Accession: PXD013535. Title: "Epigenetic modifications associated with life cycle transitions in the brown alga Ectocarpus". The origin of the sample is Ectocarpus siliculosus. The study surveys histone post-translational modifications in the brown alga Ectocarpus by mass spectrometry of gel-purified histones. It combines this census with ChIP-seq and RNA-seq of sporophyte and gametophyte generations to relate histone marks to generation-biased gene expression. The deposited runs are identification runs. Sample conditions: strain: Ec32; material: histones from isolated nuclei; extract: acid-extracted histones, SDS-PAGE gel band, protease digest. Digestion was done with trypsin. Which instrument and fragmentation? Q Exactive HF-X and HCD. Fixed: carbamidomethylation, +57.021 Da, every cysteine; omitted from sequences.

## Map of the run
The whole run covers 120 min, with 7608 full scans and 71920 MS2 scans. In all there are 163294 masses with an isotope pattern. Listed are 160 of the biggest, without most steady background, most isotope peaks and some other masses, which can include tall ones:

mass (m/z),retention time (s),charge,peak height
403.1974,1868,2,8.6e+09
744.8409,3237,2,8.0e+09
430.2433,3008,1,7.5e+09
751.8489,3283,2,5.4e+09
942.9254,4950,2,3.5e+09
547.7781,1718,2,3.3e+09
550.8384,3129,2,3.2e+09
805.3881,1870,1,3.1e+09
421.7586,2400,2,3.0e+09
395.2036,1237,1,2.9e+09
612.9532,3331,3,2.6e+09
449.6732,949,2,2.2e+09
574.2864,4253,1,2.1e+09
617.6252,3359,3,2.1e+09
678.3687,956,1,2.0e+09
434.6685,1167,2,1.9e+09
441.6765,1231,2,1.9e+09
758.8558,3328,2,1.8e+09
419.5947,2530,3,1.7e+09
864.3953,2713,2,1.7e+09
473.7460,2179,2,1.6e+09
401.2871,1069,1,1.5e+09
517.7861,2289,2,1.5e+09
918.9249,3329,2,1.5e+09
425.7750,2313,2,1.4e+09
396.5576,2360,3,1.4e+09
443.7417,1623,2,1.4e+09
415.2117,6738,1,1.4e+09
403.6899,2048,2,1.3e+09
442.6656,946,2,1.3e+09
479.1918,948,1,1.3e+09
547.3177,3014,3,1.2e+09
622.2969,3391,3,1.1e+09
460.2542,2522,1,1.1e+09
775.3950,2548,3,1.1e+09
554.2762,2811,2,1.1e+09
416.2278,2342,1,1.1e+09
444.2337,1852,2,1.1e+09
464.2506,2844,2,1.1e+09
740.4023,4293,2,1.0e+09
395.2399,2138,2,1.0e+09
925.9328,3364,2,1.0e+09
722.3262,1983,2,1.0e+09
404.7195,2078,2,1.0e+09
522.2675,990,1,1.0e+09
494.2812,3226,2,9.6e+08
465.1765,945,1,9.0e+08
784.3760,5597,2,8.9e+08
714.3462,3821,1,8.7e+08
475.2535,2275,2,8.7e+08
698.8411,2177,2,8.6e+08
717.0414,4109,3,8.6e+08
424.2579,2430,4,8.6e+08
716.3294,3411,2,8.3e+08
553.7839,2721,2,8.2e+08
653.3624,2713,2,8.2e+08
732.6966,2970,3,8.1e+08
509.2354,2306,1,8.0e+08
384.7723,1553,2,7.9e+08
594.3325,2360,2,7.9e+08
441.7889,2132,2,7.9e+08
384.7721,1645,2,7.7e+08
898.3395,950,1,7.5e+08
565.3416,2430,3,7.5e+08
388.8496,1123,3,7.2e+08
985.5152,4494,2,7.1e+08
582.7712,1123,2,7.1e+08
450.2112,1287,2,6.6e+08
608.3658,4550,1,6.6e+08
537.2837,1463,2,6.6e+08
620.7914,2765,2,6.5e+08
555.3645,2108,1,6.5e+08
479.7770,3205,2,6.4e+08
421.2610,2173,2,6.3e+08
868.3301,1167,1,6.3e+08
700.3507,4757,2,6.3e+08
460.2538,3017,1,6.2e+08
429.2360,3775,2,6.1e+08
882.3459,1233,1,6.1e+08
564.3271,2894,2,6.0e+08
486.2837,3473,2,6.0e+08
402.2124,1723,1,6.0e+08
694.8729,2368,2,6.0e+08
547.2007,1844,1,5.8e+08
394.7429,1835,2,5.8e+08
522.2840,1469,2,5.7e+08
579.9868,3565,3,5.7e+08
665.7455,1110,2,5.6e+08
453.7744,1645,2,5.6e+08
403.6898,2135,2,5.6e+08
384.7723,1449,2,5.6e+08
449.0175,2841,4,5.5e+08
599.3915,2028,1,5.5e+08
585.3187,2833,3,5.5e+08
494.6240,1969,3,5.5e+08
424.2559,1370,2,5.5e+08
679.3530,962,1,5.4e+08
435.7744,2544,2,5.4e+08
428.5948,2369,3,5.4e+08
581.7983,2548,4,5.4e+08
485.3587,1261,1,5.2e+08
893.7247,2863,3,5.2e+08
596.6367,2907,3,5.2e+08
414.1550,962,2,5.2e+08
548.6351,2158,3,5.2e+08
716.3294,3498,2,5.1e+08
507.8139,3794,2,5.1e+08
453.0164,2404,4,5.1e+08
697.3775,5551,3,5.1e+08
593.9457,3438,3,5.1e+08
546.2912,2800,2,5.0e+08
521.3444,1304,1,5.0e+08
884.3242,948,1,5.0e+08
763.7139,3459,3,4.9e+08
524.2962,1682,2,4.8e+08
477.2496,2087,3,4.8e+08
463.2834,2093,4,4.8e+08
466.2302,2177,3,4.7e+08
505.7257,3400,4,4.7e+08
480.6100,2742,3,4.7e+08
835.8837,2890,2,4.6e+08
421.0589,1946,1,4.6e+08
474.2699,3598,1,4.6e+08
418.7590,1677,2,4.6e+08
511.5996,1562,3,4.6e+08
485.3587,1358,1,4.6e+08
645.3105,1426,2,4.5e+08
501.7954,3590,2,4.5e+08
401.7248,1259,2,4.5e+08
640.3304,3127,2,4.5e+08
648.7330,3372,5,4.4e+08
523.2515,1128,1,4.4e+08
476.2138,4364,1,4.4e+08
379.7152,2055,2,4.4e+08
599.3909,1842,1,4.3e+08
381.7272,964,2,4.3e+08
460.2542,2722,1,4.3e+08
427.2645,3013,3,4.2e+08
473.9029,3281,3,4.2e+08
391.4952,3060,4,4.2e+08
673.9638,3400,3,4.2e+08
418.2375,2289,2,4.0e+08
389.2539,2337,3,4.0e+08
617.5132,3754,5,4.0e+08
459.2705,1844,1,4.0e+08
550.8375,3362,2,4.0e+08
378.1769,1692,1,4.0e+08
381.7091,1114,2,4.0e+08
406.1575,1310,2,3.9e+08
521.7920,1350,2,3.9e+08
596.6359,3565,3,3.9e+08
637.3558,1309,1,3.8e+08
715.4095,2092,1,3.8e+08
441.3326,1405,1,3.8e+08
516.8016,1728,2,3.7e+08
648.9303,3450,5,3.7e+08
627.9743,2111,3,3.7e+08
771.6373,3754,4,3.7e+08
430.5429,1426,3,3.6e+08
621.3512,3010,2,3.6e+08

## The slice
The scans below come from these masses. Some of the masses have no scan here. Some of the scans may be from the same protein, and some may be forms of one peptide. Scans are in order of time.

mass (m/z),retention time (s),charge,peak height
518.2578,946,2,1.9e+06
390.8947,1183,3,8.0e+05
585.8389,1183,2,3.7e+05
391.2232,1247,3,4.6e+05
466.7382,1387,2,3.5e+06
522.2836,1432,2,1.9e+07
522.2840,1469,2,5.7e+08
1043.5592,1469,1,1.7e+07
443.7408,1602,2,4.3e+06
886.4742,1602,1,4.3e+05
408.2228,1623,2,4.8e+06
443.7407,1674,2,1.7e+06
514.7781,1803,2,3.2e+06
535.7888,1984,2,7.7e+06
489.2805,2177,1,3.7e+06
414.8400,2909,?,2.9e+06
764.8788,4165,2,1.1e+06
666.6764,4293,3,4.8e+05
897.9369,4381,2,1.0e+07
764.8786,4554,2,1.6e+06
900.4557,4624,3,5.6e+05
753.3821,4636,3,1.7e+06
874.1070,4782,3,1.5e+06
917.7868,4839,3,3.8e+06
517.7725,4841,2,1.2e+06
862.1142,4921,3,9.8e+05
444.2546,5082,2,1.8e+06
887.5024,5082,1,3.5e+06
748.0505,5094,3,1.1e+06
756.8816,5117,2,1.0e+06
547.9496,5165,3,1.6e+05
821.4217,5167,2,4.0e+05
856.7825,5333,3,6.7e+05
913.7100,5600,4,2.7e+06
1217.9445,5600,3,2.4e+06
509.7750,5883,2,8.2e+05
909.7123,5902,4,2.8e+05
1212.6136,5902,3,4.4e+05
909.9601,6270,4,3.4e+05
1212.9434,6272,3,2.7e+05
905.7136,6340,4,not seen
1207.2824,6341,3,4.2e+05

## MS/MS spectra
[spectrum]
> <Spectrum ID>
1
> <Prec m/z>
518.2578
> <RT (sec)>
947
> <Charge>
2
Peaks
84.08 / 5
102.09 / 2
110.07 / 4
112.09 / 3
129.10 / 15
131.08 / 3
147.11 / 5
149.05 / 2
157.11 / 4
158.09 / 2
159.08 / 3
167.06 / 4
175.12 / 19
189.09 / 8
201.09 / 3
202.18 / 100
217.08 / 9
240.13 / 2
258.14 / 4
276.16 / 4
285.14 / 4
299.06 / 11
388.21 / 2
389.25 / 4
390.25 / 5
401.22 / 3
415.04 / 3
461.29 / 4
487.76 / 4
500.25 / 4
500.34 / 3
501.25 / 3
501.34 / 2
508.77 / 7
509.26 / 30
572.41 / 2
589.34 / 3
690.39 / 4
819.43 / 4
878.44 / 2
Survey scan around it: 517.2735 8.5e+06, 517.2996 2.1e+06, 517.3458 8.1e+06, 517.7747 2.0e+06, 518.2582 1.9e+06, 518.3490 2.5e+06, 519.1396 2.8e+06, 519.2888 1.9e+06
Putative peptide: SEETQASKR (99%)
From: Light harvesting complex protein (LHCP48, D8LNK6)
Peak assignments:
84.08: imm(K-NH3)
112.09: imm(R-NH3)
157.11: y1-H2O
158.09: y1-NH3
175.12: y1
189.09: a2
217.08: b2
390.25: y3
401.22: y7-H2O 2+
461.29: y4
589.34: y5
690.39: y6
819.43: y7

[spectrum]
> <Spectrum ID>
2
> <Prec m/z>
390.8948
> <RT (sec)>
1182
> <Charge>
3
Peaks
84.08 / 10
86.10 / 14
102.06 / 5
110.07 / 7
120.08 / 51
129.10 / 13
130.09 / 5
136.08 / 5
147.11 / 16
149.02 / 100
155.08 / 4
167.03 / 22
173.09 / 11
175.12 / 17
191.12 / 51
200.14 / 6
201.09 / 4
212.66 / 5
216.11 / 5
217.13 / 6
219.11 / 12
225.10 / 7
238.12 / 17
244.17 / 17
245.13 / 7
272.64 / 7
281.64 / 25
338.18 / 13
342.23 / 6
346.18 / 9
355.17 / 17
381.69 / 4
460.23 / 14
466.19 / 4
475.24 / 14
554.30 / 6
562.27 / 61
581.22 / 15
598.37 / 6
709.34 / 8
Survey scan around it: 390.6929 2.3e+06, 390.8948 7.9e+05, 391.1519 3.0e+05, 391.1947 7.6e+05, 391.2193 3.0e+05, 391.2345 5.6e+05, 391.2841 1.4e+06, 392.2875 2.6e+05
Putative peptide: KRAIELNNGR (90%)
From: Light harvesting complex protein (LHCP48, D8LNK6)
Peak assignments:
84.08: imm(K-NH3)
86.10: imm(L/I)
102.06: imm(E)
175.12: y1
346.18: y3
460.23: y4
598.37: b5

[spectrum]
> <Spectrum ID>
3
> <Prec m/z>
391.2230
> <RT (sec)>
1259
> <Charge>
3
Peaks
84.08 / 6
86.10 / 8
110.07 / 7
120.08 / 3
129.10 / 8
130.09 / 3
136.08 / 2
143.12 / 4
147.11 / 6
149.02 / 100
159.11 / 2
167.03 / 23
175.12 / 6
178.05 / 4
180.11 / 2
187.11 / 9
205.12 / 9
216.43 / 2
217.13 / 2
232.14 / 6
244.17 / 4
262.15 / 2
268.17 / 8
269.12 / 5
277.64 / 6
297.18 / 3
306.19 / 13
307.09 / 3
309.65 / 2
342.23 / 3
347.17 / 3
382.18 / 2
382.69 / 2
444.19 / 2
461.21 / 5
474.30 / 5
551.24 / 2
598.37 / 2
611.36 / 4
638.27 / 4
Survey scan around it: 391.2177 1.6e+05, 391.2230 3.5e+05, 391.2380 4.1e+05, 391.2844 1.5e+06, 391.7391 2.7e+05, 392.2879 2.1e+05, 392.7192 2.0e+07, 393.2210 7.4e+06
Against scan 2, the neutral mass is about 0.98 Da heavier. Shared peaks include that scan's b5 and y1. Shifted by that mass: scan 2's y3 to 347.17, y4 to 461.21.
Putative peptide: KRAIELNN[+0.9840]GR (90%)
From: Light harvesting complex protein (LHCP48, D8LNK6)
Peak assignments:
84.08: imm(K-NH3)
86.10: imm(L/I)
175.12: y1
232.14: y2
347.17: y3
444.19: y4-NH3
461.21: y4
598.37: b5

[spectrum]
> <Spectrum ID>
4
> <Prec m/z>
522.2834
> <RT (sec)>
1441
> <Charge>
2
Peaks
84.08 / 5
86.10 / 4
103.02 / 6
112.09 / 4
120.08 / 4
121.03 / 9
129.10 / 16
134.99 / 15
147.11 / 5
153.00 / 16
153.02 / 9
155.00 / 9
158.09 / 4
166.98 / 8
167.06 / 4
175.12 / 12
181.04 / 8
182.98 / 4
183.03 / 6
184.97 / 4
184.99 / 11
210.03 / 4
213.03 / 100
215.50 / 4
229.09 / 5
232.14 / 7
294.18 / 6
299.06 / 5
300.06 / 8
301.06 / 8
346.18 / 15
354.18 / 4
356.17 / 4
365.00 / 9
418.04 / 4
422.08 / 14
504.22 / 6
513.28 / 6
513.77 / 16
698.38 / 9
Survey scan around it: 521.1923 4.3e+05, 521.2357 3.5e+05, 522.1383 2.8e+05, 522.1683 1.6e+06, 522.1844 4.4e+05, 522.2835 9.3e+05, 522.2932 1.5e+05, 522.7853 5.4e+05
Putative peptide: RAIELN[+0.9840]NGR (45%) or none of these (55%)
From: Light harvesting complex protein (LHCP48, D8LNK6), if the peptide is right
Peak assignments:
86.10: imm(L/I)
112.09: imm(R-NH3)
158.09: y1-NH3
175.12: y1
232.14: y2
346.18: y3
513.28: precursor-H2O 2+
513.77: precursor-NH3 2+
698.38: b6

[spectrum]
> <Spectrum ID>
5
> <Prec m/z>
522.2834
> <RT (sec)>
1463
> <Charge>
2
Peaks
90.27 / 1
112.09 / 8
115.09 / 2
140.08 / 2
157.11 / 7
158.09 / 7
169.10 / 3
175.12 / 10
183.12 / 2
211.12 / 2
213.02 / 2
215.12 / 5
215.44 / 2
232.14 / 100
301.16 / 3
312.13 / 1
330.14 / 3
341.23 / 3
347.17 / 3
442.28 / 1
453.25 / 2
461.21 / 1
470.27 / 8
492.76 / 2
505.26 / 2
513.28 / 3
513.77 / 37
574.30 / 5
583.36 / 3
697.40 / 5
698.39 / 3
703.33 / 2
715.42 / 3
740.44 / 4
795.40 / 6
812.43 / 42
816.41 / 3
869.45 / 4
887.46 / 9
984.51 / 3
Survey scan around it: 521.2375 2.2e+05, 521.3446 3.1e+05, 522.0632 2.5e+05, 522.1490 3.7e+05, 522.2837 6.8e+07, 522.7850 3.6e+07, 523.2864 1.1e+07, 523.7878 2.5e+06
Compared with scan 3, this peptide measures about 128.09 Da lighter. Recurring here: scan 3's y1, y2, y3 and y4. Shifted by that mass: that scan's b5 to 470.27 (b4 here).
Putative peptide: RAIELNN[+0.9840]GR (99%)
From: Light harvesting complex protein (LHCP48, D8LNK6)
Peak assignments:
112.09: imm(R-NH3)
157.11: y1-H2O
158.09: y1-NH3
175.12: y1
211.12: b2-NH3
215.12: y2-NH3
232.14: y2
330.14: y3-NH3
341.23: b3
347.17: y3
442.28: a4
453.25: b4-NH3
461.21: y4
470.27: b4
513.28: precursor-H2O 2+
513.77: precursor-NH3 2+
574.30: y5
583.36: b5
697.40: b6
703.33: y6
795.40: b7-NH3
812.43: b7
816.41: y7
869.45: b8
887.46: y8

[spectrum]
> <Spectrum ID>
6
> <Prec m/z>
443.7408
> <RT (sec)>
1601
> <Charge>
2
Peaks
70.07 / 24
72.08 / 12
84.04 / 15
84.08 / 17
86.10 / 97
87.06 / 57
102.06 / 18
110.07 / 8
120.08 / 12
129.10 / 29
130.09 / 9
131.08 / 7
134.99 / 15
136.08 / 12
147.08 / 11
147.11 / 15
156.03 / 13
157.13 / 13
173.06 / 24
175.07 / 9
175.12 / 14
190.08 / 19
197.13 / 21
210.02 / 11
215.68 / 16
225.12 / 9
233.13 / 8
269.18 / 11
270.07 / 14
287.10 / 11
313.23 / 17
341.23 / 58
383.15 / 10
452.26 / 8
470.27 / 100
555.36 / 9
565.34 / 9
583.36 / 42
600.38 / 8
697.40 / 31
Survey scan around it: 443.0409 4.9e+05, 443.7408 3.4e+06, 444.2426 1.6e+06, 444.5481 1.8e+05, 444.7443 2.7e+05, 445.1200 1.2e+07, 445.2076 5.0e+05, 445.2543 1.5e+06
Compared with scan 5, the neutral mass is about 157.09 Da lighter. Shared peaks include that scan's b3, b4, b5 and b6. Shifted by that mass: scan 5's y3 to 190.08 (y2 here).
Putative peptide: RAIELNNG (95%)
From: Light harvesting complex protein (LHCP48, D8LNK6)
Peak assignments:
84.04: imm(E-H2O)
86.10: imm(L/I)
87.06: imm(N)
102.06: imm(E)
173.06: y2-NH3
190.08: y2
287.10: y3-NH3
313.23: a3
341.23: b3
452.26: b4-H2O
470.27: b4
555.36: a5
565.34: b5-H2O
583.36: b5
697.40: b6

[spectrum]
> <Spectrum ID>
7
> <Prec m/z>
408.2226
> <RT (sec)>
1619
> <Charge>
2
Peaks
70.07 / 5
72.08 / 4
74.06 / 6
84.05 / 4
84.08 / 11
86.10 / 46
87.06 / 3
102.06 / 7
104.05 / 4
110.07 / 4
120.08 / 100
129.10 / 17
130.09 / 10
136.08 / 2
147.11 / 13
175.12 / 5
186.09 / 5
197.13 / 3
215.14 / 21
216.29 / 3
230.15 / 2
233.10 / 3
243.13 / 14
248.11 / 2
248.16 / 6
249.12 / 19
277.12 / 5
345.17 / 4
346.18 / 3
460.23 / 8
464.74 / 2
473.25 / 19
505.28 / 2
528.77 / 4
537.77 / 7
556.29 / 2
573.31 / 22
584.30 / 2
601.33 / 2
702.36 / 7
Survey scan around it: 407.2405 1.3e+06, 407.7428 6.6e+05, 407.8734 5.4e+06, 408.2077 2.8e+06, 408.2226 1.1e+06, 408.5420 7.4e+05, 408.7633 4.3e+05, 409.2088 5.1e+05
Compared with scan 2, this peptide measures about 355.23 Da lighter. The peaks in common include that scan's y1, y3 and y4. Moved by the same mass: that scan's b5 to 243.13 (b2 here).
Putative peptide: IELNNGR (99%)
From: Light harvesting complex protein (LHCP48, D8LNK6)
Peak assignments:
84.05: imm(E-H2O)
86.10: imm(L/I)
87.06: imm(N)
102.06: imm(E)
175.12: y1
215.14: a2
243.13: b2
346.18: y3
460.23: y4
573.31: y5
584.30: b5
702.36: y6

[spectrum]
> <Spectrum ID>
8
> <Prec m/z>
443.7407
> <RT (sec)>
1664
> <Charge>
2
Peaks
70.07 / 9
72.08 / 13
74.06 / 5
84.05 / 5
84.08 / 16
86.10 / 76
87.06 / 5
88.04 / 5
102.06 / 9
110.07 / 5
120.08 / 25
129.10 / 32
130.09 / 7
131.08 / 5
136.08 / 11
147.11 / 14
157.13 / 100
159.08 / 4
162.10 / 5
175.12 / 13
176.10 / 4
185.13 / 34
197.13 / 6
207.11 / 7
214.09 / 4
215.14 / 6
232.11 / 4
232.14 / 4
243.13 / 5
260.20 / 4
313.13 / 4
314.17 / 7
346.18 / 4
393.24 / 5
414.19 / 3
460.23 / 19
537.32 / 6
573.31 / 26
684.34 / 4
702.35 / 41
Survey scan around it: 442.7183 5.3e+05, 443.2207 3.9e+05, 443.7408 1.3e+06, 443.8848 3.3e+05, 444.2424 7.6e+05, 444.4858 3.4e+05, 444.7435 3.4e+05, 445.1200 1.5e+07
Against scan 7, the neutral mass is about 71.04 Da heavier. Recurring here: that scan's y1, y3, y4, y5 and y6. Shifted by that mass: that scan's b2 to 314.17 (b3 here).
Putative peptide: AIELNNGR (99%)
From: Light harvesting complex protein (LHCP48, D8LNK6)
Peak assignments:
84.05: imm(E-H2O)
86.10: imm(L/I)
87.06: imm(N)
102.06: imm(E)
157.13: a2
175.12: y1
185.13: b2
215.14: int. IE-CO
232.14: y2
243.13: int. IE
314.17: b3
346.18: y3
460.23: y4
573.31: y5
684.34: y6-H2O
702.35: y6

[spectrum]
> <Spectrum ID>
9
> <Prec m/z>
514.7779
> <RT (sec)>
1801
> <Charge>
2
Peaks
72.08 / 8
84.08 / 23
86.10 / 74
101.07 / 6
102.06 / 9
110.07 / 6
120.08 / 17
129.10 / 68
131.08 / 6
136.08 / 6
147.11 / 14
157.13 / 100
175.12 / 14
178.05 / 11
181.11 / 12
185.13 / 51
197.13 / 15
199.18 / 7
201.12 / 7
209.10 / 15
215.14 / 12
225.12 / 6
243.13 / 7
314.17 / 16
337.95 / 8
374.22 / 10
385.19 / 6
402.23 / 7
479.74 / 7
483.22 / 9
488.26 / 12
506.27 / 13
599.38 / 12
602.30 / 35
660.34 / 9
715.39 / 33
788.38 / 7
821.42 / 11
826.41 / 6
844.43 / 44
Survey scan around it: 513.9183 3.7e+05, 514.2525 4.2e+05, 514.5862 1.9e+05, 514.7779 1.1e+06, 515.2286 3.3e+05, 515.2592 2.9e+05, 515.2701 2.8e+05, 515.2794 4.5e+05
Compared with scan 8, this peptide measures about 142.07 Da heavier. Recurring here: scan 8's b2 and b3. Moved by the same mass: scan 8's y2 to 374.22 (y4 here), y3 to 488.26 (y5 here), y4 to 602.30 (y6 here), y5 to 715.39 (y7 here), y6 to 844.43 (y8 here).
Putative peptide: AIELNNGRAA (99%)
From: Light harvesting complex protein (LHCP48, D8LNK6)
Peak assignments:
86.10: imm(L/I)
102.06: imm(E)
157.13: a2
185.13: b2
215.14: int. IE-CO
225.12: int. IE-H2O
243.13: int. IE
314.17: b3
374.22: y4
488.26: y5
506.27: precursor-NH3 2+
602.30: y6
715.39: y7
826.41: y8-H2O
844.43: y8

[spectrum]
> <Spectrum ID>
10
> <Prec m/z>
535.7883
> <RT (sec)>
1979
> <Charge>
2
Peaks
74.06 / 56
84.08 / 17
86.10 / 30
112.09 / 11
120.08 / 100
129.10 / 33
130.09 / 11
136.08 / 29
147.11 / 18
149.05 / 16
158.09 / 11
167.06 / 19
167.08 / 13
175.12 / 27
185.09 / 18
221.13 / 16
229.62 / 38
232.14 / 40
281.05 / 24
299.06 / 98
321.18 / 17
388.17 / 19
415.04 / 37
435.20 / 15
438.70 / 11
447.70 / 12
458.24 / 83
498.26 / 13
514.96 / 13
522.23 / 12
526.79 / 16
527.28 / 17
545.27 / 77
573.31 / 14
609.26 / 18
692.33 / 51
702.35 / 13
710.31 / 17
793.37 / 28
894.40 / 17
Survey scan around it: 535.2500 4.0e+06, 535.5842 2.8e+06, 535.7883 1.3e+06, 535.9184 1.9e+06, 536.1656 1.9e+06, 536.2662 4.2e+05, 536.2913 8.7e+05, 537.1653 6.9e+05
Putative peptide: [+27.9949]-RAIELNNGR (45%) or none of these (55%)
From: Light harvesting complex protein (LHCP48, D8LNK6), if the peptide is right
Peak assignments:
86.10: imm(L/I)
112.09: imm(R-NH3)
158.09: y1-NH3
175.12: y1
232.14: y2
498.26: b4
526.79: precursor-H2O 2+
527.28: precursor-NH3 2+
573.31: y5
702.35: y6

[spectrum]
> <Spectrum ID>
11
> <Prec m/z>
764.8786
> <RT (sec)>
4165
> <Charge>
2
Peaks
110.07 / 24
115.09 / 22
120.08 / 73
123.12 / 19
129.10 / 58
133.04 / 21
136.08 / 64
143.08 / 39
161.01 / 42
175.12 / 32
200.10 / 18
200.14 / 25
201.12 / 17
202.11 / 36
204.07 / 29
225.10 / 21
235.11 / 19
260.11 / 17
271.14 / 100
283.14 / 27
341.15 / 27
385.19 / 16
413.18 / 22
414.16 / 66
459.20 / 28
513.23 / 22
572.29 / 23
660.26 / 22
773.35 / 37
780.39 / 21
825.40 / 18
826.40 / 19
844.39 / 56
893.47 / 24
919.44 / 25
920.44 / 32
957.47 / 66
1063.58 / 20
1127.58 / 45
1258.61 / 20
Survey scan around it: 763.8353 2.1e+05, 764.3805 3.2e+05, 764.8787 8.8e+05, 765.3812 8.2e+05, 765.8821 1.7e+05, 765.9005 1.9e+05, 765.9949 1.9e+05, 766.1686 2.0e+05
Putative peptide: AAQMGILALM[+15.9949]VHEE (99%)
From: Light harvesting complex protein (LHCP48, D8LNK6)
Peak assignments:
110.07: imm(H)
115.09: a2
143.08: b2
200.10: int. AQ
260.11: int. QM
271.14: b3
414.16: y3
459.20: b5
513.23: y4
572.29: b6
660.26: y5
773.35: y6
780.39: y7-CH4SO
844.39: y7
893.47: y8-CH4SO
957.47: y8
1063.58: y10-CH4SO
1127.58: y10
1258.61: y11

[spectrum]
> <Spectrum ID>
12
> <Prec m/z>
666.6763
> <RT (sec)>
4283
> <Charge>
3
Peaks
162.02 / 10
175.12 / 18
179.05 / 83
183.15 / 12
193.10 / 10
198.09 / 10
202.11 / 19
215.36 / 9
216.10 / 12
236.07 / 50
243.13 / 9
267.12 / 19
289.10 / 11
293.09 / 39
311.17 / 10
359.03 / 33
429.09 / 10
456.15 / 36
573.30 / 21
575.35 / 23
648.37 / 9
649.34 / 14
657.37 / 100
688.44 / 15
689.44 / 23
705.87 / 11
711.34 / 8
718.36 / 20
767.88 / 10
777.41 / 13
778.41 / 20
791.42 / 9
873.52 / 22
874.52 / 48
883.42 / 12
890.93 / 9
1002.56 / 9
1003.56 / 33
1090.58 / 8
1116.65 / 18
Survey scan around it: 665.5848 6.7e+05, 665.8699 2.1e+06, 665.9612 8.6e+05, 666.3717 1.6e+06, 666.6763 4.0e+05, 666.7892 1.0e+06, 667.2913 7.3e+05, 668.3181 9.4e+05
Putative peptide: AAQM[+15.9949]GILALMVHEELNNK (60%) or none of these (40%)
From: Light harvesting complex protein (LHCP48, D8LNK6), if the peptide is right
Peak assignments:
649.34: y11 2+
705.87: y12 2+
883.42: y7

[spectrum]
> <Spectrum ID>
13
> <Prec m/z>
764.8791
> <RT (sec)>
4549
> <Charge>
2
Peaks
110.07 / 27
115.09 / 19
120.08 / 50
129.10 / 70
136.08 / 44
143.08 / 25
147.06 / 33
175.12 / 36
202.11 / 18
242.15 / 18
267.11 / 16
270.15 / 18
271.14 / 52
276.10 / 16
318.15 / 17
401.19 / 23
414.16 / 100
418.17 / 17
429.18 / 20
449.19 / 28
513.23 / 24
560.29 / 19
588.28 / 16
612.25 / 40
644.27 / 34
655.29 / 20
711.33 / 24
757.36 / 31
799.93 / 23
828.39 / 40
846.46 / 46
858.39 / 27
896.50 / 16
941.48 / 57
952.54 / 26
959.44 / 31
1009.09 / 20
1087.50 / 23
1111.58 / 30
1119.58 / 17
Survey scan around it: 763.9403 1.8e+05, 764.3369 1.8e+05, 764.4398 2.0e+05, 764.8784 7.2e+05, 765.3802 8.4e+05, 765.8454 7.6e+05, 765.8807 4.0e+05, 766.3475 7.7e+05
Same precursor as scan 11, but 6 min later. A modification may sit on another residue here, which would move the fragments between the two sites. Shared peaks include scan 11's b2, b3, y3 and y4.
Putative peptide: AAQM[+15.9949]GILALMVHEE (99%)
From: Light harvesting complex protein (LHCP48, D8LNK6)
Peak assignments:
110.07: imm(H)
115.09: a2
143.08: b2
271.14: b3
318.15: int. M[+15.9949]GI
414.16: y3
418.17: b4
513.23: y4
560.29: a6
588.28: b6
644.27: y5
757.36: y6
828.39: y7
941.48: y8
1111.58: y10

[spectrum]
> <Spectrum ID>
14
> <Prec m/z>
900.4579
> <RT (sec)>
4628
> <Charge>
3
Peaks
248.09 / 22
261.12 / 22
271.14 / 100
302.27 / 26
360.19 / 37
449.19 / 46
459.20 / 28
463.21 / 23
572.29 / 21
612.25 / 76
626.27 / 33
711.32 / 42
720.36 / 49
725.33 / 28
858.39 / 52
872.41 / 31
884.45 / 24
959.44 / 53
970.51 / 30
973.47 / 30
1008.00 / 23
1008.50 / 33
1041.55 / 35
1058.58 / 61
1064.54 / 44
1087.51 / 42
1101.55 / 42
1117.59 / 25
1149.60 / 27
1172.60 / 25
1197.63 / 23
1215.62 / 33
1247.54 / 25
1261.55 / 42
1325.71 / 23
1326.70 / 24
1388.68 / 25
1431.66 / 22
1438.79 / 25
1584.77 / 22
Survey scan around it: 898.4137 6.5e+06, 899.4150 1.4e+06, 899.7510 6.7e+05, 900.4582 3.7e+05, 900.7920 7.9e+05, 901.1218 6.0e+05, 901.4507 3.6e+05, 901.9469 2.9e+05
Relative to scan 11, this peptide measures about 1170.61 Da heavier. Recurring here: scan 11's b3, b5 and b6. Shifted by that mass: scan 11's y3 to 1584.77 (y13 here).
Putative peptide: AAQMGILALM[+15.9949]VHEELNNKPYVIND (90%)
From: Light harvesting complex protein (LHCP48, D8LNK6)
Peak assignments:
248.09: y2
271.14: b3
360.19: int. LM[+15.9949]V
459.20: b5
572.29: b6
720.36: y6
1008.00: y17 2+
1008.50: y17 2+ iso1
1064.54: y18 2+
1149.60: y20 2+
1172.60: y10-NH3
1584.77: y13

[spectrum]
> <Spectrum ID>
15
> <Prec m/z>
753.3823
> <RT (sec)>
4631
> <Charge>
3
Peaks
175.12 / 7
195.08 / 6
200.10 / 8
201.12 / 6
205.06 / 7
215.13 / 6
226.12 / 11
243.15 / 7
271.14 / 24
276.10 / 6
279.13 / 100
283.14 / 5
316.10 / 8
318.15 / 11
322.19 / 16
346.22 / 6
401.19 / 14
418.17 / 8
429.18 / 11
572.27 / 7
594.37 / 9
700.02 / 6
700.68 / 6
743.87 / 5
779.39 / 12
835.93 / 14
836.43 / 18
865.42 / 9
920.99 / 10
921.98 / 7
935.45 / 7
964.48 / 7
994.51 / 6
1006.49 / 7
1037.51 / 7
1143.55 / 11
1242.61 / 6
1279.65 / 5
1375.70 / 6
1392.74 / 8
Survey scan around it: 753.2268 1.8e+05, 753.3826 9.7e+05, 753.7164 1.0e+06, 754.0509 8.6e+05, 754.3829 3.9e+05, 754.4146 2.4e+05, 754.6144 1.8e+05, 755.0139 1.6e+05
Against scan 14, the neutral mass is about 441.23 Da lighter. The peaks in common include scan 14's b3. Shifted by that mass: scan 14's y6 to 279.13 (y2 here), y13 to 1143.55 (y9 here).
Putative peptide: AAQM[+15.9949]GILALMVHEELNNKPY (90%)
From: Light harvesting complex protein (LHCP48, D8LNK6)
Peak assignments:
200.10: int. AQ
205.06: int. M[+15.9949]G
243.15: a3
271.14: b3
276.10: int. QM[+15.9949]
279.13: y2
318.15: int. M[+15.9949]GI
418.17: b4
572.27: y9 2+
743.87: y12 2+
779.39: y13 2+
835.93: y14 2+
836.43: y14 2+ iso1
920.99: y16 2+
994.51: y17 2+
1006.49: y8
1143.55: y9
1242.61: y10

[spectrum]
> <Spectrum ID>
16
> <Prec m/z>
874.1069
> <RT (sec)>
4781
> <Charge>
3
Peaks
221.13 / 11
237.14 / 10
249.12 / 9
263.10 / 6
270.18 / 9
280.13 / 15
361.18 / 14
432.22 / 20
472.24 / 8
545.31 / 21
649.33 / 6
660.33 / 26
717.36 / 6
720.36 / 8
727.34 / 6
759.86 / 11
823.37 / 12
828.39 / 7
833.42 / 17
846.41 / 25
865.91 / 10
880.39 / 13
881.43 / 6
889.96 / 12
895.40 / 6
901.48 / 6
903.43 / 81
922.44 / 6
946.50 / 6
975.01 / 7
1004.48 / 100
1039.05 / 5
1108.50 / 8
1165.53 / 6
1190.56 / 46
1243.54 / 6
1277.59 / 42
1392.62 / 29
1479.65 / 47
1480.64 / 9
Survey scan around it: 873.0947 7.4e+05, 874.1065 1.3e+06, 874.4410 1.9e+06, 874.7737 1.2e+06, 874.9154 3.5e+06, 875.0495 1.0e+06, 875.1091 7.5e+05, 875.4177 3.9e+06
Putative peptide: VHEELNNKPYVINDLLGAGYTFN (90%)
From: Light harvesting complex protein (LHCP48, D8LNK6)
Peak assignments:
237.14: b2
263.10: y2-NH3
280.13: y2
833.42: b14 2+
889.96: b15 2+
946.50: b16 2+
975.01: b17 2+
1039.05: b19 2+

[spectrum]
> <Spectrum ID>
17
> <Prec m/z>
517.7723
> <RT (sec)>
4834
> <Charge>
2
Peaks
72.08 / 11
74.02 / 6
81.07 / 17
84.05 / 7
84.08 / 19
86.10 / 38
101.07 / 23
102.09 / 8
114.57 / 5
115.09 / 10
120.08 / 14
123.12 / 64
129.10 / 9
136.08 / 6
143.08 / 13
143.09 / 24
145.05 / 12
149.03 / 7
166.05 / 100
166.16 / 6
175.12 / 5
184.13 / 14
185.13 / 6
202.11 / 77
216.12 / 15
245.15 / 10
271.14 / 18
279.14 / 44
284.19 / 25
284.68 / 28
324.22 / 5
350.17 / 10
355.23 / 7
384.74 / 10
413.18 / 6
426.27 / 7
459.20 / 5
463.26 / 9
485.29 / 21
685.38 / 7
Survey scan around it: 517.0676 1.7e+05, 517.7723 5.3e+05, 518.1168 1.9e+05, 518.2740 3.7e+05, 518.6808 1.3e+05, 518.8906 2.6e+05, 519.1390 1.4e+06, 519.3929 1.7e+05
Against scan 11, the neutral mass is about 494.21 Da lighter. Recurring here: that scan's b2, b3 and b5. Shifted by that mass: that scan's y5 to 166.05 (y1 here), y6 to 279.14 (y2 here), y7 to 350.17 (y3 here), y8 to 463.26 (y4 here).
Putative peptide: AAQMGILALM[+15.9949] (99%)
From: Light harvesting complex protein (LHCP48, D8LNK6)
Peak assignments:
84.05: imm(Q-NH3)
86.10: imm(L/I)
101.07: imm(Q)
115.09: a2
143.08: b2
166.05: y1
271.14: b3
279.14: y2
350.17: y3
355.23: int. GILA
459.20: b5
463.26: y4

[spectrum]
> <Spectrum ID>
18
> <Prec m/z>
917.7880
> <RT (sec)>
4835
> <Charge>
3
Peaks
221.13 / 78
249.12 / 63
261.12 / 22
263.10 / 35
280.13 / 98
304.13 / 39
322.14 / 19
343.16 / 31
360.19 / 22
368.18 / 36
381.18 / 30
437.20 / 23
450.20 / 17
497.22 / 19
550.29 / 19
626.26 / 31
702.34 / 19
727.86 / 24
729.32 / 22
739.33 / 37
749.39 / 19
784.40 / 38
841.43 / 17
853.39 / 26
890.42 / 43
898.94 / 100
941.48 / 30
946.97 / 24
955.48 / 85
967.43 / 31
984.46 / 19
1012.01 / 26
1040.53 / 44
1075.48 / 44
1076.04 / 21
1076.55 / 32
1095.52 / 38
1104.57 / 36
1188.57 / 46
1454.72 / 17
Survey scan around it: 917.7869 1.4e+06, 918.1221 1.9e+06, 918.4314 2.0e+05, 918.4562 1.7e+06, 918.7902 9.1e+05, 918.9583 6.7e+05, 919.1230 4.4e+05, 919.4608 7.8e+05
Against scan 16, this peptide measures about 131.04 Da heavier. Shared peaks include scan 16's y2. Moved by the same mass, divided by the ion's charge: that scan's b2 to 368.18 (b3 here), b14 2+ to 898.94 (b15 2+ here), b16 2+ to 1012.01 (b17 2+ here), b17 2+ to 1040.53 (b18 2+ here), b19 2+ to 1104.57 (b20 2+ here).
Putative peptide: MVHEELNNKPYVINDLLGAGYTFN (99%)
From: Light harvesting complex protein (LHCP48, D8LNK6)
Peak assignments:
221.13: int. TF-CO
249.12: int. TF
261.12: int. PY
263.10: y2-NH3
280.13: y2
304.13: int. GYT-H2O
322.14: int. GYT
343.16: int. IND
360.19: int. PYV
368.18: b3
381.18: y3
497.22: b4
626.26: b5
702.34: int. PYVIND
727.86: b12 2+
729.32: y7
784.40: b13 2+
841.43: b14 2+
853.39: b7
890.42: b15-NH3 2+
898.94: b15 2+
941.48: y17-NH3 2+
946.97: b16-NH3 2+
955.48: y9
967.43: b8
1012.01: b17 2+
1040.53: b18 2+
1076.04: b19 2+
1076.55: b19 2+ iso1
1095.52: b9
1104.57: b20 2+
1454.72: b12

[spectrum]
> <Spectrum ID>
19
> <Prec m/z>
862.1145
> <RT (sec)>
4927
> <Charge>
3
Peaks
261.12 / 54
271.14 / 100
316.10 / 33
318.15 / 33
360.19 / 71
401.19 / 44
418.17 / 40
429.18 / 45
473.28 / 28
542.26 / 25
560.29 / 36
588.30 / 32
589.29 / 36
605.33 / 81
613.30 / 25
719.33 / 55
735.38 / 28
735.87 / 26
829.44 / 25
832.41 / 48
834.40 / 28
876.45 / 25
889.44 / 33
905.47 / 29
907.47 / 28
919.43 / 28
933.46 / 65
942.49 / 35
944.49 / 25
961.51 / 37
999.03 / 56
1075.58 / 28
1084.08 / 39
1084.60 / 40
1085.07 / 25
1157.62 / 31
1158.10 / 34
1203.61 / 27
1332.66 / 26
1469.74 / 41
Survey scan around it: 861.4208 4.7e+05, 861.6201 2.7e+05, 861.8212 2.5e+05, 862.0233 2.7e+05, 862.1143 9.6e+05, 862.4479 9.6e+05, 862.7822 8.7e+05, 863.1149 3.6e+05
Compared with scan 14, the neutral mass is about 115.03 Da lighter. Recurring here: that scan's b3. Moved by the same mass: that scan's y6 to 605.33 (y5 here), y13 to 1469.74 (y12 here).
Putative peptide: AAQM[+15.9949]GILALMVHEELNNKPYVIN (90%)
From: Light harvesting complex protein (LHCP48, D8LNK6)
Peak assignments:
261.12: int. PY
271.14: b3
318.15: int. M[+15.9949]GI
360.19: int. PYV
418.17: b4
473.28: int. PYVI
588.30: y5-NH3
605.33: y5
735.38: y12 2+
942.49: y16 2+
944.49: y8-NH3
961.51: y8
999.03: y17 2+
1075.58: y19-NH3 2+
1084.08: y19 2+
1157.62: y20 2+
1332.66: y11
1469.74: y12

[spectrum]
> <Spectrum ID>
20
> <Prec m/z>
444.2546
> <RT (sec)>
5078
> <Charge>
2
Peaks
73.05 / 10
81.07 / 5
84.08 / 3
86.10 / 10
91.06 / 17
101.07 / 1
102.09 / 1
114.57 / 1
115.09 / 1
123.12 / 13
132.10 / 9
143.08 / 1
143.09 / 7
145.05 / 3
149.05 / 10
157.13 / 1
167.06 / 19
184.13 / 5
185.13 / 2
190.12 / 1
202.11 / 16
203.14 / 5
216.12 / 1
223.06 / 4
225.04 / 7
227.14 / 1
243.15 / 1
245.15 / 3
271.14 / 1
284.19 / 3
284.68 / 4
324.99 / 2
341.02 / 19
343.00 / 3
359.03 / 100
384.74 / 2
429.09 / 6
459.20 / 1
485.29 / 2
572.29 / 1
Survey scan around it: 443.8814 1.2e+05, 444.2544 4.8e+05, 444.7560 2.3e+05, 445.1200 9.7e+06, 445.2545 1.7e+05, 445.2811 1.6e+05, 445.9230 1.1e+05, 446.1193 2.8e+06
Compared with scan 17, this peptide measures about 147.04 Da lighter. Shared peaks include that scan's b2, b3 and b5. Shifted by that mass: that scan's y2 to 132.10 (y1 here), y3 to 203.14 (y2 here).
Putative peptide: AAQMGILAL (90%)
From: Light harvesting complex protein (LHCP48, D8LNK6)
Peak assignments:
86.10: imm(L/I)
101.07: imm(Q)
115.09: a2
132.10: y1
143.08: b2
185.13: y2-H2O
203.14: y2
243.15: a3
271.14: b3
459.20: b5
572.29: b6

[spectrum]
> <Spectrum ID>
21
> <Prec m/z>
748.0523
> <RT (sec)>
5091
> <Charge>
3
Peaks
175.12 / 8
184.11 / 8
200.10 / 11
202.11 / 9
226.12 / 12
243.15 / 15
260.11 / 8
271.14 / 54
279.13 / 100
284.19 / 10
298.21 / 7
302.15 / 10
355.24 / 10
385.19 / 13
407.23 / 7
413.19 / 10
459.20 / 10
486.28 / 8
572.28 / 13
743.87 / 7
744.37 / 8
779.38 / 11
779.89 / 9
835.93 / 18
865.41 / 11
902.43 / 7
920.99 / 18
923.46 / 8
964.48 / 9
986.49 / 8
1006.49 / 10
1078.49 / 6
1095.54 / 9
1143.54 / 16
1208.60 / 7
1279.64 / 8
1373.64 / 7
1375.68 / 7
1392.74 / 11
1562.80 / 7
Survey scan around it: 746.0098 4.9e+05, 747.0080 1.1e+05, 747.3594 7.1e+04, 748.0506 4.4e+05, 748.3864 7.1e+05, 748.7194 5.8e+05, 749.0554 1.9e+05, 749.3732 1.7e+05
Against scan 15, this peptide measures about 15.99 Da lighter. Shared peaks include scan 15's b3, y2, y8, y9, y12 2+, y13 2+, y14 2+ and y16 2+. Shifted by that mass, divided by the ion's charge: scan 15's y17 2+ to 986.49.
Putative peptide: AAQMGILALMVHEELNNKPY (99%)
From: Light harvesting complex protein (LHCP48, D8LNK6)
Peak assignments:
200.10: int. AQ
243.15: a3
260.11: int. QM
271.14: b3
279.13: y2
284.19: int. GIL
298.21: int. ILA
302.15: int. MGI
407.23: y3
459.20: b5
572.28: b6
743.87: y12 2+
744.37: y12 2+ iso1
779.38: y13 2+
835.93: y14 2+
920.99: y16 2+
986.49: y17 2+
1006.49: y8
1143.54: y9
1373.64: y11

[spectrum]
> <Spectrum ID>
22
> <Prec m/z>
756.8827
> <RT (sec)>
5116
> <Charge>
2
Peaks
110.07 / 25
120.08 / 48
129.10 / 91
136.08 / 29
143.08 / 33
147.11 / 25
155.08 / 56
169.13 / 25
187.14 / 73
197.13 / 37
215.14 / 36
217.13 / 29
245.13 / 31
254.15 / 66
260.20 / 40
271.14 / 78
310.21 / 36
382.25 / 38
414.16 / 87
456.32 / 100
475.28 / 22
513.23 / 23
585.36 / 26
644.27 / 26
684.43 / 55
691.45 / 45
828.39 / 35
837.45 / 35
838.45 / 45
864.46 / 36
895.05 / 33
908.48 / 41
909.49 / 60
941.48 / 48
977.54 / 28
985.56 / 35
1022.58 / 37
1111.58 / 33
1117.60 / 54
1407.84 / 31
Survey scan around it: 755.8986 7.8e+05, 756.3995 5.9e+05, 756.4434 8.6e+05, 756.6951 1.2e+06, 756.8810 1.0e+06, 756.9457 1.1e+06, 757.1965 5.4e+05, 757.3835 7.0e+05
Compared with scan 11, the neutral mass is about 15.99 Da lighter. Shared peaks include that scan's b2, b3, y3 and y4. Shifted by that mass: that scan's y5 to 644.27, y7 to 828.39, y8 to 941.48, y10 to 1111.58.
Putative peptide: AAQMGILALMVHEE (99%)
From: Light harvesting complex protein (LHCP48, D8LNK6)
Peak assignments:
110.07: imm(H)
143.08: b2
271.14: b3
414.16: y3
513.23: y4
644.27: y5
828.39: y7
941.48: y8
1111.58: y10

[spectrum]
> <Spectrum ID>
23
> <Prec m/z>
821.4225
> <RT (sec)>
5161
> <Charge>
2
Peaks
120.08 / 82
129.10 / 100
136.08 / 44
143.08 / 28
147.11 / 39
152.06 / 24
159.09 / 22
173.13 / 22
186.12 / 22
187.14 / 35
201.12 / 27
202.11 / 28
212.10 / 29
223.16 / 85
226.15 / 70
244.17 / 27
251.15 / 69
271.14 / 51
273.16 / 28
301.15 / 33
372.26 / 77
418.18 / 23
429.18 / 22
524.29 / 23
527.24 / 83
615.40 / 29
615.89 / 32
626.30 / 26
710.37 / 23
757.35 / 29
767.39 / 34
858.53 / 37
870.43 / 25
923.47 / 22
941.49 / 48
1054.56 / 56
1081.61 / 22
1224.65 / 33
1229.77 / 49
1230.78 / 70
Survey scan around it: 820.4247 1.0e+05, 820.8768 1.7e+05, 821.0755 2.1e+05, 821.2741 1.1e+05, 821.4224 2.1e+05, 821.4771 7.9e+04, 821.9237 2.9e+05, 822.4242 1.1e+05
Relative to scan 13, the neutral mass is about 113.09 Da heavier. Shared peaks include scan 13's b2, b3 and b4. Moved by the same mass: that scan's y3 to 527.24 (y4 here), y4 to 626.30 (y5 here), y5 to 757.35 (y6 here), y6 to 870.43 (y7 here), y7 to 941.49 (y8 here).
Putative peptide: AAQM[+15.9949]GILALMVHEEL (99%)
From: Light harvesting complex protein (LHCP48, D8LNK6)
Peak assignments:
143.08: b2
271.14: b3
418.18: b4
527.24: y4
626.30: y5
757.35: y6
870.43: y7
923.47: y8-H2O
941.49: y8
1054.56: y9
1224.65: y11

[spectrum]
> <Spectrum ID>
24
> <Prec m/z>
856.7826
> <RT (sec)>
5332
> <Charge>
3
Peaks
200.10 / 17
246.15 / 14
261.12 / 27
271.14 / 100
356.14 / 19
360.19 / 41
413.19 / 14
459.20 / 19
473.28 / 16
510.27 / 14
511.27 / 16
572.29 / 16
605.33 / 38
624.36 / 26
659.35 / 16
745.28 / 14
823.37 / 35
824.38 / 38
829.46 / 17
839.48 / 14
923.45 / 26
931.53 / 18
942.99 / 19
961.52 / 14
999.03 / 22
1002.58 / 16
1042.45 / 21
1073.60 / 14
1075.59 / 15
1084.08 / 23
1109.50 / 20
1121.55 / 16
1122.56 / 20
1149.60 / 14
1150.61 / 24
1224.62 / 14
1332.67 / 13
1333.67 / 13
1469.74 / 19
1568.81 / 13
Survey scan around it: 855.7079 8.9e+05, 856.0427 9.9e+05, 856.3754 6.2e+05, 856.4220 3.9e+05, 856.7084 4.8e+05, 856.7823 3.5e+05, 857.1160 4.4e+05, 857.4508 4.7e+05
Against scan 19, the neutral mass is about 16.00 Da lighter. The peaks in common include scan 19's b3, y5, y8, y11, y12, y17 2+ and y19 2+. Moved by the same mass, divided by the ion's charge: that scan's y20 2+ to 1149.60.
Putative peptide: AAQMGILALMVHEELNNKPYVIN (90%)
From: Light harvesting complex protein (LHCP48, D8LNK6)
Peak assignments:
246.15: y2
271.14: b3
360.19: int. PYV
459.20: b5
572.29: b6
605.33: y5
961.52: y8
999.03: y17 2+
1084.08: y19 2+
1149.60: y20 2+
1332.67: y11
1333.67: y11 iso1
1469.74: y12
1568.81: y13

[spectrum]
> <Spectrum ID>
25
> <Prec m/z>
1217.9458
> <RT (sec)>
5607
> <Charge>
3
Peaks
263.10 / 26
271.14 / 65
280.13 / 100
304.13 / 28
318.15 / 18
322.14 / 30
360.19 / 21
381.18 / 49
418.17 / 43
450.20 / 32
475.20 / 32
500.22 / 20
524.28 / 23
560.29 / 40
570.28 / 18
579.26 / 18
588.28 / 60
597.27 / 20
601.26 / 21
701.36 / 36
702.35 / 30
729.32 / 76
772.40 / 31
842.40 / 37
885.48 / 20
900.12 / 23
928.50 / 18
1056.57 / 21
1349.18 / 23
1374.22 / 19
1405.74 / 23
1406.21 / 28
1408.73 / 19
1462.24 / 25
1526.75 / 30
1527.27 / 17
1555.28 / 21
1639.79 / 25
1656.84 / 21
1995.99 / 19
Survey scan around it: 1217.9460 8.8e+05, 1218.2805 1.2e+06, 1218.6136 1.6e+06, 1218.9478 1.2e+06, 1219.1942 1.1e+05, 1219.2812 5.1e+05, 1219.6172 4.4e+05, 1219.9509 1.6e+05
Against scan 13, this peptide measures about 2123.07 Da heavier. Recurring here: scan 13's b3, b4 and b6.
Putative peptide: AAQM[+15.9949]GILALM[+15.9949]VHEELNNKPYVINDLLGAGYTFN (99%)
From: Light harvesting complex protein (LHCP48, D8LNK6)
Peak assignments:
263.10: y2-NH3
271.14: b3
280.13: y2
304.13: int. GYT-H2O
318.15: int. M[+15.9949]GI
322.14: int. GYT
360.19: int. PYV
381.18: y3
418.17: b4
475.20: b5
524.28: b6-CH4SO
560.29: a6
570.28: b6-H2O
588.28: b6
601.26: y5
701.36: b7
702.35: int. PYVIND
729.32: y7
772.40: b8
842.40: y8
885.48: b9
1349.18: b24 2+
1462.24: b26 2+
1526.75: b14
1639.79: b15
1656.84: y15
1995.99: b18

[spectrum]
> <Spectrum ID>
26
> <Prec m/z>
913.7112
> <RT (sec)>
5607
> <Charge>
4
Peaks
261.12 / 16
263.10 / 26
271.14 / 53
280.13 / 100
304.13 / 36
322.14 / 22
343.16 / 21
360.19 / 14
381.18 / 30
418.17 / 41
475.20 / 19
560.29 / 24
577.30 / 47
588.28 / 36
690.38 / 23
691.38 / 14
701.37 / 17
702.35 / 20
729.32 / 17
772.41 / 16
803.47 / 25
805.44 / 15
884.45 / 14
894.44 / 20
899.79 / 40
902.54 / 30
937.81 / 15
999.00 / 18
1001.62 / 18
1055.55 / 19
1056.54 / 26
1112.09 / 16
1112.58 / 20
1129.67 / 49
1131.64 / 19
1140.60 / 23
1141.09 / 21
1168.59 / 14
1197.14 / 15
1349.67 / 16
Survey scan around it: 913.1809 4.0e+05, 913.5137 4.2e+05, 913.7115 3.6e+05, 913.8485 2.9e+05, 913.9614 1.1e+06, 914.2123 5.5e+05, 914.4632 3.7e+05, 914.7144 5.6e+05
The same neutral mass as scan 25, at another charge and at about the same time. Recurring here: scan 25's b4, b5, b6, b7, b8, y2, y3 and y7.
Putative peptide: AAQM[+15.9949]GILALM[+15.9949]VHEELNNKPYVINDLLGAGYTFN (85%) or AAQM[+15.9949]GILALMVHEELNNKPYVINDLVGASYTFN (5%)
Another sequence also explains some of the peaks.
From: Light harvesting complex protein (LHCP48, D8LNK6)
Peak assignments for the leading candidate:
263.10: y2-NH3
271.14: b3
280.13: y2
304.13: int. GYT-H2O
322.14: int. GYT
343.16: int. IND
360.19: int. PYV
381.18: y3
418.17: b4
475.20: b5
560.29: a6
588.28: b6
701.37: b7
729.32: y7
772.41: b8
884.45: y16-NH3 2+
899.79: b24 3+
Likely also present: DAKQILGNGQLSGLNVGAVVILPEGFK [z=3] - y5 577.30, y6 690.38, y7 803.47, y11 1129.67

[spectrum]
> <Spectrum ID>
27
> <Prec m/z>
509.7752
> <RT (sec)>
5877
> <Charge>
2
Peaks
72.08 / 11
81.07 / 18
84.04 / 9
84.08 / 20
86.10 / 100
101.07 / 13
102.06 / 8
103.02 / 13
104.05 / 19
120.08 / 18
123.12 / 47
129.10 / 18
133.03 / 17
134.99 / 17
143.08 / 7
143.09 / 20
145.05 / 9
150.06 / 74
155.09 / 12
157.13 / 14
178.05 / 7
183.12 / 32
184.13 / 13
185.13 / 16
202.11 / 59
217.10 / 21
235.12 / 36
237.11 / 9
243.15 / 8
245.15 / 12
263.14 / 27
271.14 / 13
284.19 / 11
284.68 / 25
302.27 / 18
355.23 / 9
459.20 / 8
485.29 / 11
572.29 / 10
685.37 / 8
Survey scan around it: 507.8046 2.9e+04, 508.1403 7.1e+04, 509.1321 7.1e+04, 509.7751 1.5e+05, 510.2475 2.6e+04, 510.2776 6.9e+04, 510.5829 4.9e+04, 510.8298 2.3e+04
Against scan 17, this peptide measures about 15.99 Da lighter. Shared peaks include that scan's b2, b3 and b5. Moved by the same mass: scan 17's y1 to 150.06, y2 to 263.14.
Putative peptide: AAQMGILALM (99%)
From: Light harvesting complex protein (LHCP48, D8LNK6)
Peak assignments:
84.04: imm(Q-NH3)
86.10: imm(L/I)
101.07: imm(Q)
104.05: imm(M)
143.08: b2
150.06: y1
243.15: a3
263.14: y2
271.14: b3
355.23: int. GILA
459.20: b5
572.29: b6
685.37: b7

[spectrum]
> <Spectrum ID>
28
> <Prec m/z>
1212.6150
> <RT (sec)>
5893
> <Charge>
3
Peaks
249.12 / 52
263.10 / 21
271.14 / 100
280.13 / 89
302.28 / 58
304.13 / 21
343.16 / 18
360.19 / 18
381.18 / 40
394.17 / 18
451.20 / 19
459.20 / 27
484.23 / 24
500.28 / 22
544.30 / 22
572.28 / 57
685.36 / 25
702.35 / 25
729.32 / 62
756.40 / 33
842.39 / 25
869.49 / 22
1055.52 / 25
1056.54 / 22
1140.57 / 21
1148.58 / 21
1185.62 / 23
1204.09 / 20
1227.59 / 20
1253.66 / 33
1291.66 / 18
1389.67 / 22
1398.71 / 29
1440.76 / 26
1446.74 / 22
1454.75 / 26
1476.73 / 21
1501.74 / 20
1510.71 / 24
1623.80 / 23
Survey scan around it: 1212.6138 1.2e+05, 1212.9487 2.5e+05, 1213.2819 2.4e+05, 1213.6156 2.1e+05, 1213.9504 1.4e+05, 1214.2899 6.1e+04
Compared with scan 25, this peptide measures about 15.99 Da lighter. The peaks in common include that scan's b3, y2, y3, y7 and y8. Shifted by that mass: scan 25's b5 to 459.20, b6 to 572.28, b7 to 685.36, b8 to 756.40, b9 to 869.49.
Putative peptide: AAQMGILALM[+15.9949]VHEELNNKPYVINDLLGAGYTFN (90%)
From: Light harvesting complex protein (LHCP48, D8LNK6)
Peak assignments:
249.12: int. TF
263.10: y2-NH3
271.14: b3
280.13: y2
343.16: int. IND
360.19: int. PYV
381.18: y3
459.20: b5
572.28: b6
685.36: b7
702.35: int. PYVIND
729.32: y7
756.40: b8
842.39: y8
869.49: b9
1446.74: b14-CH4SO
1510.71: b14
1623.80: b15

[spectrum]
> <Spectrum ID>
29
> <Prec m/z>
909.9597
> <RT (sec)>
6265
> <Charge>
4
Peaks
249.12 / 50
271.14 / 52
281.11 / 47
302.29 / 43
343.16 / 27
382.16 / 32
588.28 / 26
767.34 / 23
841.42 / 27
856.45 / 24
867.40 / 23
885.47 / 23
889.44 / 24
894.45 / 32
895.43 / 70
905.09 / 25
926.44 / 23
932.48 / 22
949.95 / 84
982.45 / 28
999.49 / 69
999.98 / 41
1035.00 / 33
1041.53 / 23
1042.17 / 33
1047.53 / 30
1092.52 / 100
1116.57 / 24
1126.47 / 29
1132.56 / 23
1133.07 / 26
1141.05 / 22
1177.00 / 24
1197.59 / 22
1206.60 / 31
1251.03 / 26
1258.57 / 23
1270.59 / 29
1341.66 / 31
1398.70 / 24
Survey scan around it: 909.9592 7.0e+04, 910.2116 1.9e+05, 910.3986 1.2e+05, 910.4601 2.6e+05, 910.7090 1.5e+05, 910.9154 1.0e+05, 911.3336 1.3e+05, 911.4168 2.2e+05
Compared with scan 28, this peptide measures about 0.99 Da heavier. Shared peaks include scan 28's b3. Moved by the same mass: scan 28's y2 to 281.11, y3 to 382.16.
Putative peptide: AAQM[+15.9949]GILALMVHEELNNKPYVINDLLGAGYTFN[+0.9840] (60%) or none of these (40%)
From: Light harvesting complex protein (LHCP48, D8LNK6), if the peptide is right
Peak assignments:
271.14: b3
281.11: y2
343.16: int. IND
382.16: y3
588.28: b6
841.42: y22 3+
885.47: b9
894.45: b24 3+
926.44: b17 2+
999.49: b10-NH3

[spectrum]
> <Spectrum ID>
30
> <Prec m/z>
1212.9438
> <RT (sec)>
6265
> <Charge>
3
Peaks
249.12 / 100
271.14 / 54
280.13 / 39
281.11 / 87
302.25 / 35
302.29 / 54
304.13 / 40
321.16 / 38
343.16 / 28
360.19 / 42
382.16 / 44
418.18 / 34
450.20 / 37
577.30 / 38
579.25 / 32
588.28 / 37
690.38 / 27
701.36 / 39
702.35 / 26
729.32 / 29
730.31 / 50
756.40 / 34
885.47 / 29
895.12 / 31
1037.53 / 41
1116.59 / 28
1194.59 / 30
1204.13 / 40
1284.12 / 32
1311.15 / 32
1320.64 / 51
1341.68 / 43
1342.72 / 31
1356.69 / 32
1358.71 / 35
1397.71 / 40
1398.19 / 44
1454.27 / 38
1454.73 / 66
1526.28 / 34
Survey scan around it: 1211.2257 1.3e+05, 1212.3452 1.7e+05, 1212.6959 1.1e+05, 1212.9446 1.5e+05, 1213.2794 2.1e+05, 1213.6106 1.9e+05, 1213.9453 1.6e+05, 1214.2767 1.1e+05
Relative to scan 28, this peptide measures about 0.99 Da heavier. Shared peaks include that scan's b3. Shifted by that mass: that scan's y2 to 281.11, y3 to 382.16, y7 to 730.31.
Putative peptide: AAQM[+15.9949]GILALMVHEELNNKPYVINDLLGAGYTFN[+0.9840] (60%) or AAQM[+15.9949]GILALMVHEELN[+0.9840]NKPYVINDLLGAGYTFN (5%) or AAQM[+15.9949]GILALMVHEELNN[+0.9840]KPYVINDLLGAGYTFN (5%) or AAQM[+15.9949]GILALMVHEELNNKPYVIN[+0.9840]DLLGAGYTFN (5%) or none of these (25%)
The fragments leave the site open.
From: Light harvesting complex protein (LHCP48, D8LNK6), if the peptide is right
Peak assignments for the leading candidate:
271.14: b3
281.11: y2
343.16: int. IND
360.19: int. PYV
382.16: y3
418.18: b4
588.28: b6
701.36: b7
702.35: int. PYVIND
730.31: y7
1311.15: y23 2+
1397.71: y13
1454.27: b26 2+

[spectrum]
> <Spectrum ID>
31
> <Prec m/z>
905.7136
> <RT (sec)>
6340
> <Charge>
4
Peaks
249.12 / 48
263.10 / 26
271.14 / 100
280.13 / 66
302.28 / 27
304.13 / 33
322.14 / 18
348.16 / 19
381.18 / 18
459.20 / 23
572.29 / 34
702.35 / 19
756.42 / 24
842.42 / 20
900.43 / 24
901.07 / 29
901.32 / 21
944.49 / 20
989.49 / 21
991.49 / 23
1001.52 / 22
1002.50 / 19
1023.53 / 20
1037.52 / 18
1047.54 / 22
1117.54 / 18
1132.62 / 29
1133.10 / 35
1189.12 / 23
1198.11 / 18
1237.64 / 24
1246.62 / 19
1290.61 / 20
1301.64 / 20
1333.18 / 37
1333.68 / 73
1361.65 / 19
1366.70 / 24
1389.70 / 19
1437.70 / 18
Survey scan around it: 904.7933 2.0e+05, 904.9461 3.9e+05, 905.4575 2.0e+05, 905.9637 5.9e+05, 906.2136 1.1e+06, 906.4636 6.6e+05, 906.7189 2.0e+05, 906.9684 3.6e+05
Compared with scan 28, this peptide measures about 16.00 Da lighter. Recurring here: that scan's b3, b5, b6, b8, y2 and y3.
Putative peptide: AAQMGILALMVHEELNNKPYVINDLLGAGYTFN (90%)
From: Light harvesting complex protein (LHCP48, D8LNK6)
Peak assignments:
263.10: y2-NH3
271.14: b3
280.13: y2
304.13: int. GYT-H2O
322.14: int. GYT
381.18: y3
459.20: b5
572.29: b6
702.35: int. PYVIND
756.42: b8
1301.64: y23-H2O 2+
1333.18: b24 2+
1333.68: b24 2+ iso1

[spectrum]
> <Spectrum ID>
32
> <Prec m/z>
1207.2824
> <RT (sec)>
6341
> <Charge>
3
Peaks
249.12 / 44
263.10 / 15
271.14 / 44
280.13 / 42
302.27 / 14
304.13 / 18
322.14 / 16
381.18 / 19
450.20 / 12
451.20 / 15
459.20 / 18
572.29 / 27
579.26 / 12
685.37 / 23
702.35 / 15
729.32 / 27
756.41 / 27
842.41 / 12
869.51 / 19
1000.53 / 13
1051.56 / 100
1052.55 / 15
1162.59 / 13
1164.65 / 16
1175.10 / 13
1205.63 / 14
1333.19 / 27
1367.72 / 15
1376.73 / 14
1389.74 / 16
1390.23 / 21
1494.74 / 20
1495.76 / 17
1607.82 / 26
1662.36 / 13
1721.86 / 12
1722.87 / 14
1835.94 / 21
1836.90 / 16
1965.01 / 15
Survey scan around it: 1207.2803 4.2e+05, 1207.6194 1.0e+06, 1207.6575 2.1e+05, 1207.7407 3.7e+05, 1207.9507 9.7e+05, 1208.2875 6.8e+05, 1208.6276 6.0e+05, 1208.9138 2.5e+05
Same neutral mass as scan 31, in a different charge state and at about the same time. The peaks in common include that scan's b3, b5, b6, b8, b24 2+, y2 and y3.
Putative peptide: AAQMGILALMVHEELNNKPYVINDLLGAGYTFN (99%)
From: Light harvesting complex protein (LHCP48, D8LNK6)
Peak assignments:
249.12: int. TF
263.10: y2-NH3
271.14: b3
280.13: y2
304.13: int. GYT-H2O
322.14: int. GYT
381.18: y3
459.20: b5
572.29: b6
685.37: b7
702.35: int. PYVIND
729.32: y7
756.41: b8
842.41: y8
869.51: b9
1000.53: b10
1333.19: b24 2+
1389.74: b25 2+
1494.74: b14
1607.82: b15
1662.36: b31-NH3 2+
1721.86: b16
1722.87: b16 iso1
1835.94: b17

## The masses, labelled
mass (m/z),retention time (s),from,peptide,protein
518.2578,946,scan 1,SEETQASKR,LHCP48
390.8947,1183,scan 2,KRAIELNNGR,LHCP48
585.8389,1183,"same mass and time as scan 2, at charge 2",KRAIELNNGR,LHCP48
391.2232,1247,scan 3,KRAIELNN[+0.9840]GR,LHCP48
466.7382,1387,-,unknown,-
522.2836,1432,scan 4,RAIELN[+0.9840]NGR (only a guess),"LHCP48, if the peptide is right"
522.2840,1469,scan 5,RAIELNN[+0.9840]GR,LHCP48
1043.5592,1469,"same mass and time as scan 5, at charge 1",RAIELNN[+0.9840]GR,LHCP48
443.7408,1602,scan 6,RAIELNNG,LHCP48
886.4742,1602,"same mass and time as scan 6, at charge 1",RAIELNNG,LHCP48
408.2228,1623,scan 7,IELNNGR,LHCP48
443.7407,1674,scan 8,AIELNNGR,LHCP48
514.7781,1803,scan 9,AIELNNGRAA,LHCP48
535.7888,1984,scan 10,[+27.9949]-RAIELNNGR (only a guess),"LHCP48, if the peptide is right"
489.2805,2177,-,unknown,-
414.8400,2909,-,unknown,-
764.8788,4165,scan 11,AAQMGILALM[+15.9949]VHEE,LHCP48
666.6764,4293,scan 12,AAQM[+15.9949]GILALMVHEELNNK (uncertain),"LHCP48, if the peptide is right"
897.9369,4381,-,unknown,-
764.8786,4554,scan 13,AAQM[+15.9949]GILALMVHEE,LHCP48
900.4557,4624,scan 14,AAQMGILALM[+15.9949]VHEELNNKPYVIND,LHCP48
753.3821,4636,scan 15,AAQM[+15.9949]GILALMVHEELNNKPY,LHCP48
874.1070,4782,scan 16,VHEELNNKPYVINDLLGAGYTFN,LHCP48
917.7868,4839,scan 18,MVHEELNNKPYVINDLLGAGYTFN,LHCP48
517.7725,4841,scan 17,AAQMGILALM[+15.9949],LHCP48
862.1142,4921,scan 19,AAQM[+15.9949]GILALMVHEELNNKPYVIN,LHCP48
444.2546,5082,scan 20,AAQMGILAL,LHCP48
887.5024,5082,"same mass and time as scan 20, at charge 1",AAQMGILAL,LHCP48
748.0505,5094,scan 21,AAQMGILALMVHEELNNKPY,LHCP48
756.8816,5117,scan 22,AAQMGILALMVHEE,LHCP48
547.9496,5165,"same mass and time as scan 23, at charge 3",AAQM[+15.9949]GILALMVHEEL,LHCP48
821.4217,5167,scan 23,AAQM[+15.9949]GILALMVHEEL,LHCP48
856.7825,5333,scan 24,AAQMGILALMVHEELNNKPYVIN,LHCP48
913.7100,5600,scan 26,AAQM[+15.9949]GILALM[+15.9949]VHEELNNKPYVINDLLGAGYTFN,LHCP48
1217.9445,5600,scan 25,AAQM[+15.9949]GILALM[+15.9949]VHEELNNKPYVINDLLGAGYTFN,LHCP48
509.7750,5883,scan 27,AAQMGILALM,LHCP48
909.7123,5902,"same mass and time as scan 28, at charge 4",AAQMGILALM[+15.9949]VHEELNNKPYVINDLLGAGYTFN,LHCP48
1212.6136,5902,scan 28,AAQMGILALM[+15.9949]VHEELNNKPYVINDLLGAGYTFN,LHCP48
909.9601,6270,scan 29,AAQM[+15.9949]GILALMVHEELNNKPYVINDLLGAGYTFN[+0.9840] (uncertain),"LHCP48, if the peptide is right"
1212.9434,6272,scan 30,AAQM[+15.9949]GILALMVHEELNNKPYVINDLLGAGYTFN[+0.9840] (uncertain),"LHCP48, if the peptide is right"
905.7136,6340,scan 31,AAQMGILALMVHEELNNKPYVINDLLGAGYTFN,LHCP48
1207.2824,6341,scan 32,AAQMGILALMVHEELNNKPYVINDLLGAGYTFN,LHCP48

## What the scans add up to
- Scans 1, 2, 3, 5, 6, 7, 8, 9, 11, 13, 14, 15, 16, 17, 18, 19, 20, 21, 22, 23, 24, 25, 26, 27, 28, 31 and 32: 17 peptides of Light harvesting complex protein (LHCP48, D8LNK6). These scans cover residues 169-177 and 335-377 of its 377 residues. Scans 4, 10, 12, 29 and 30 may belong here too.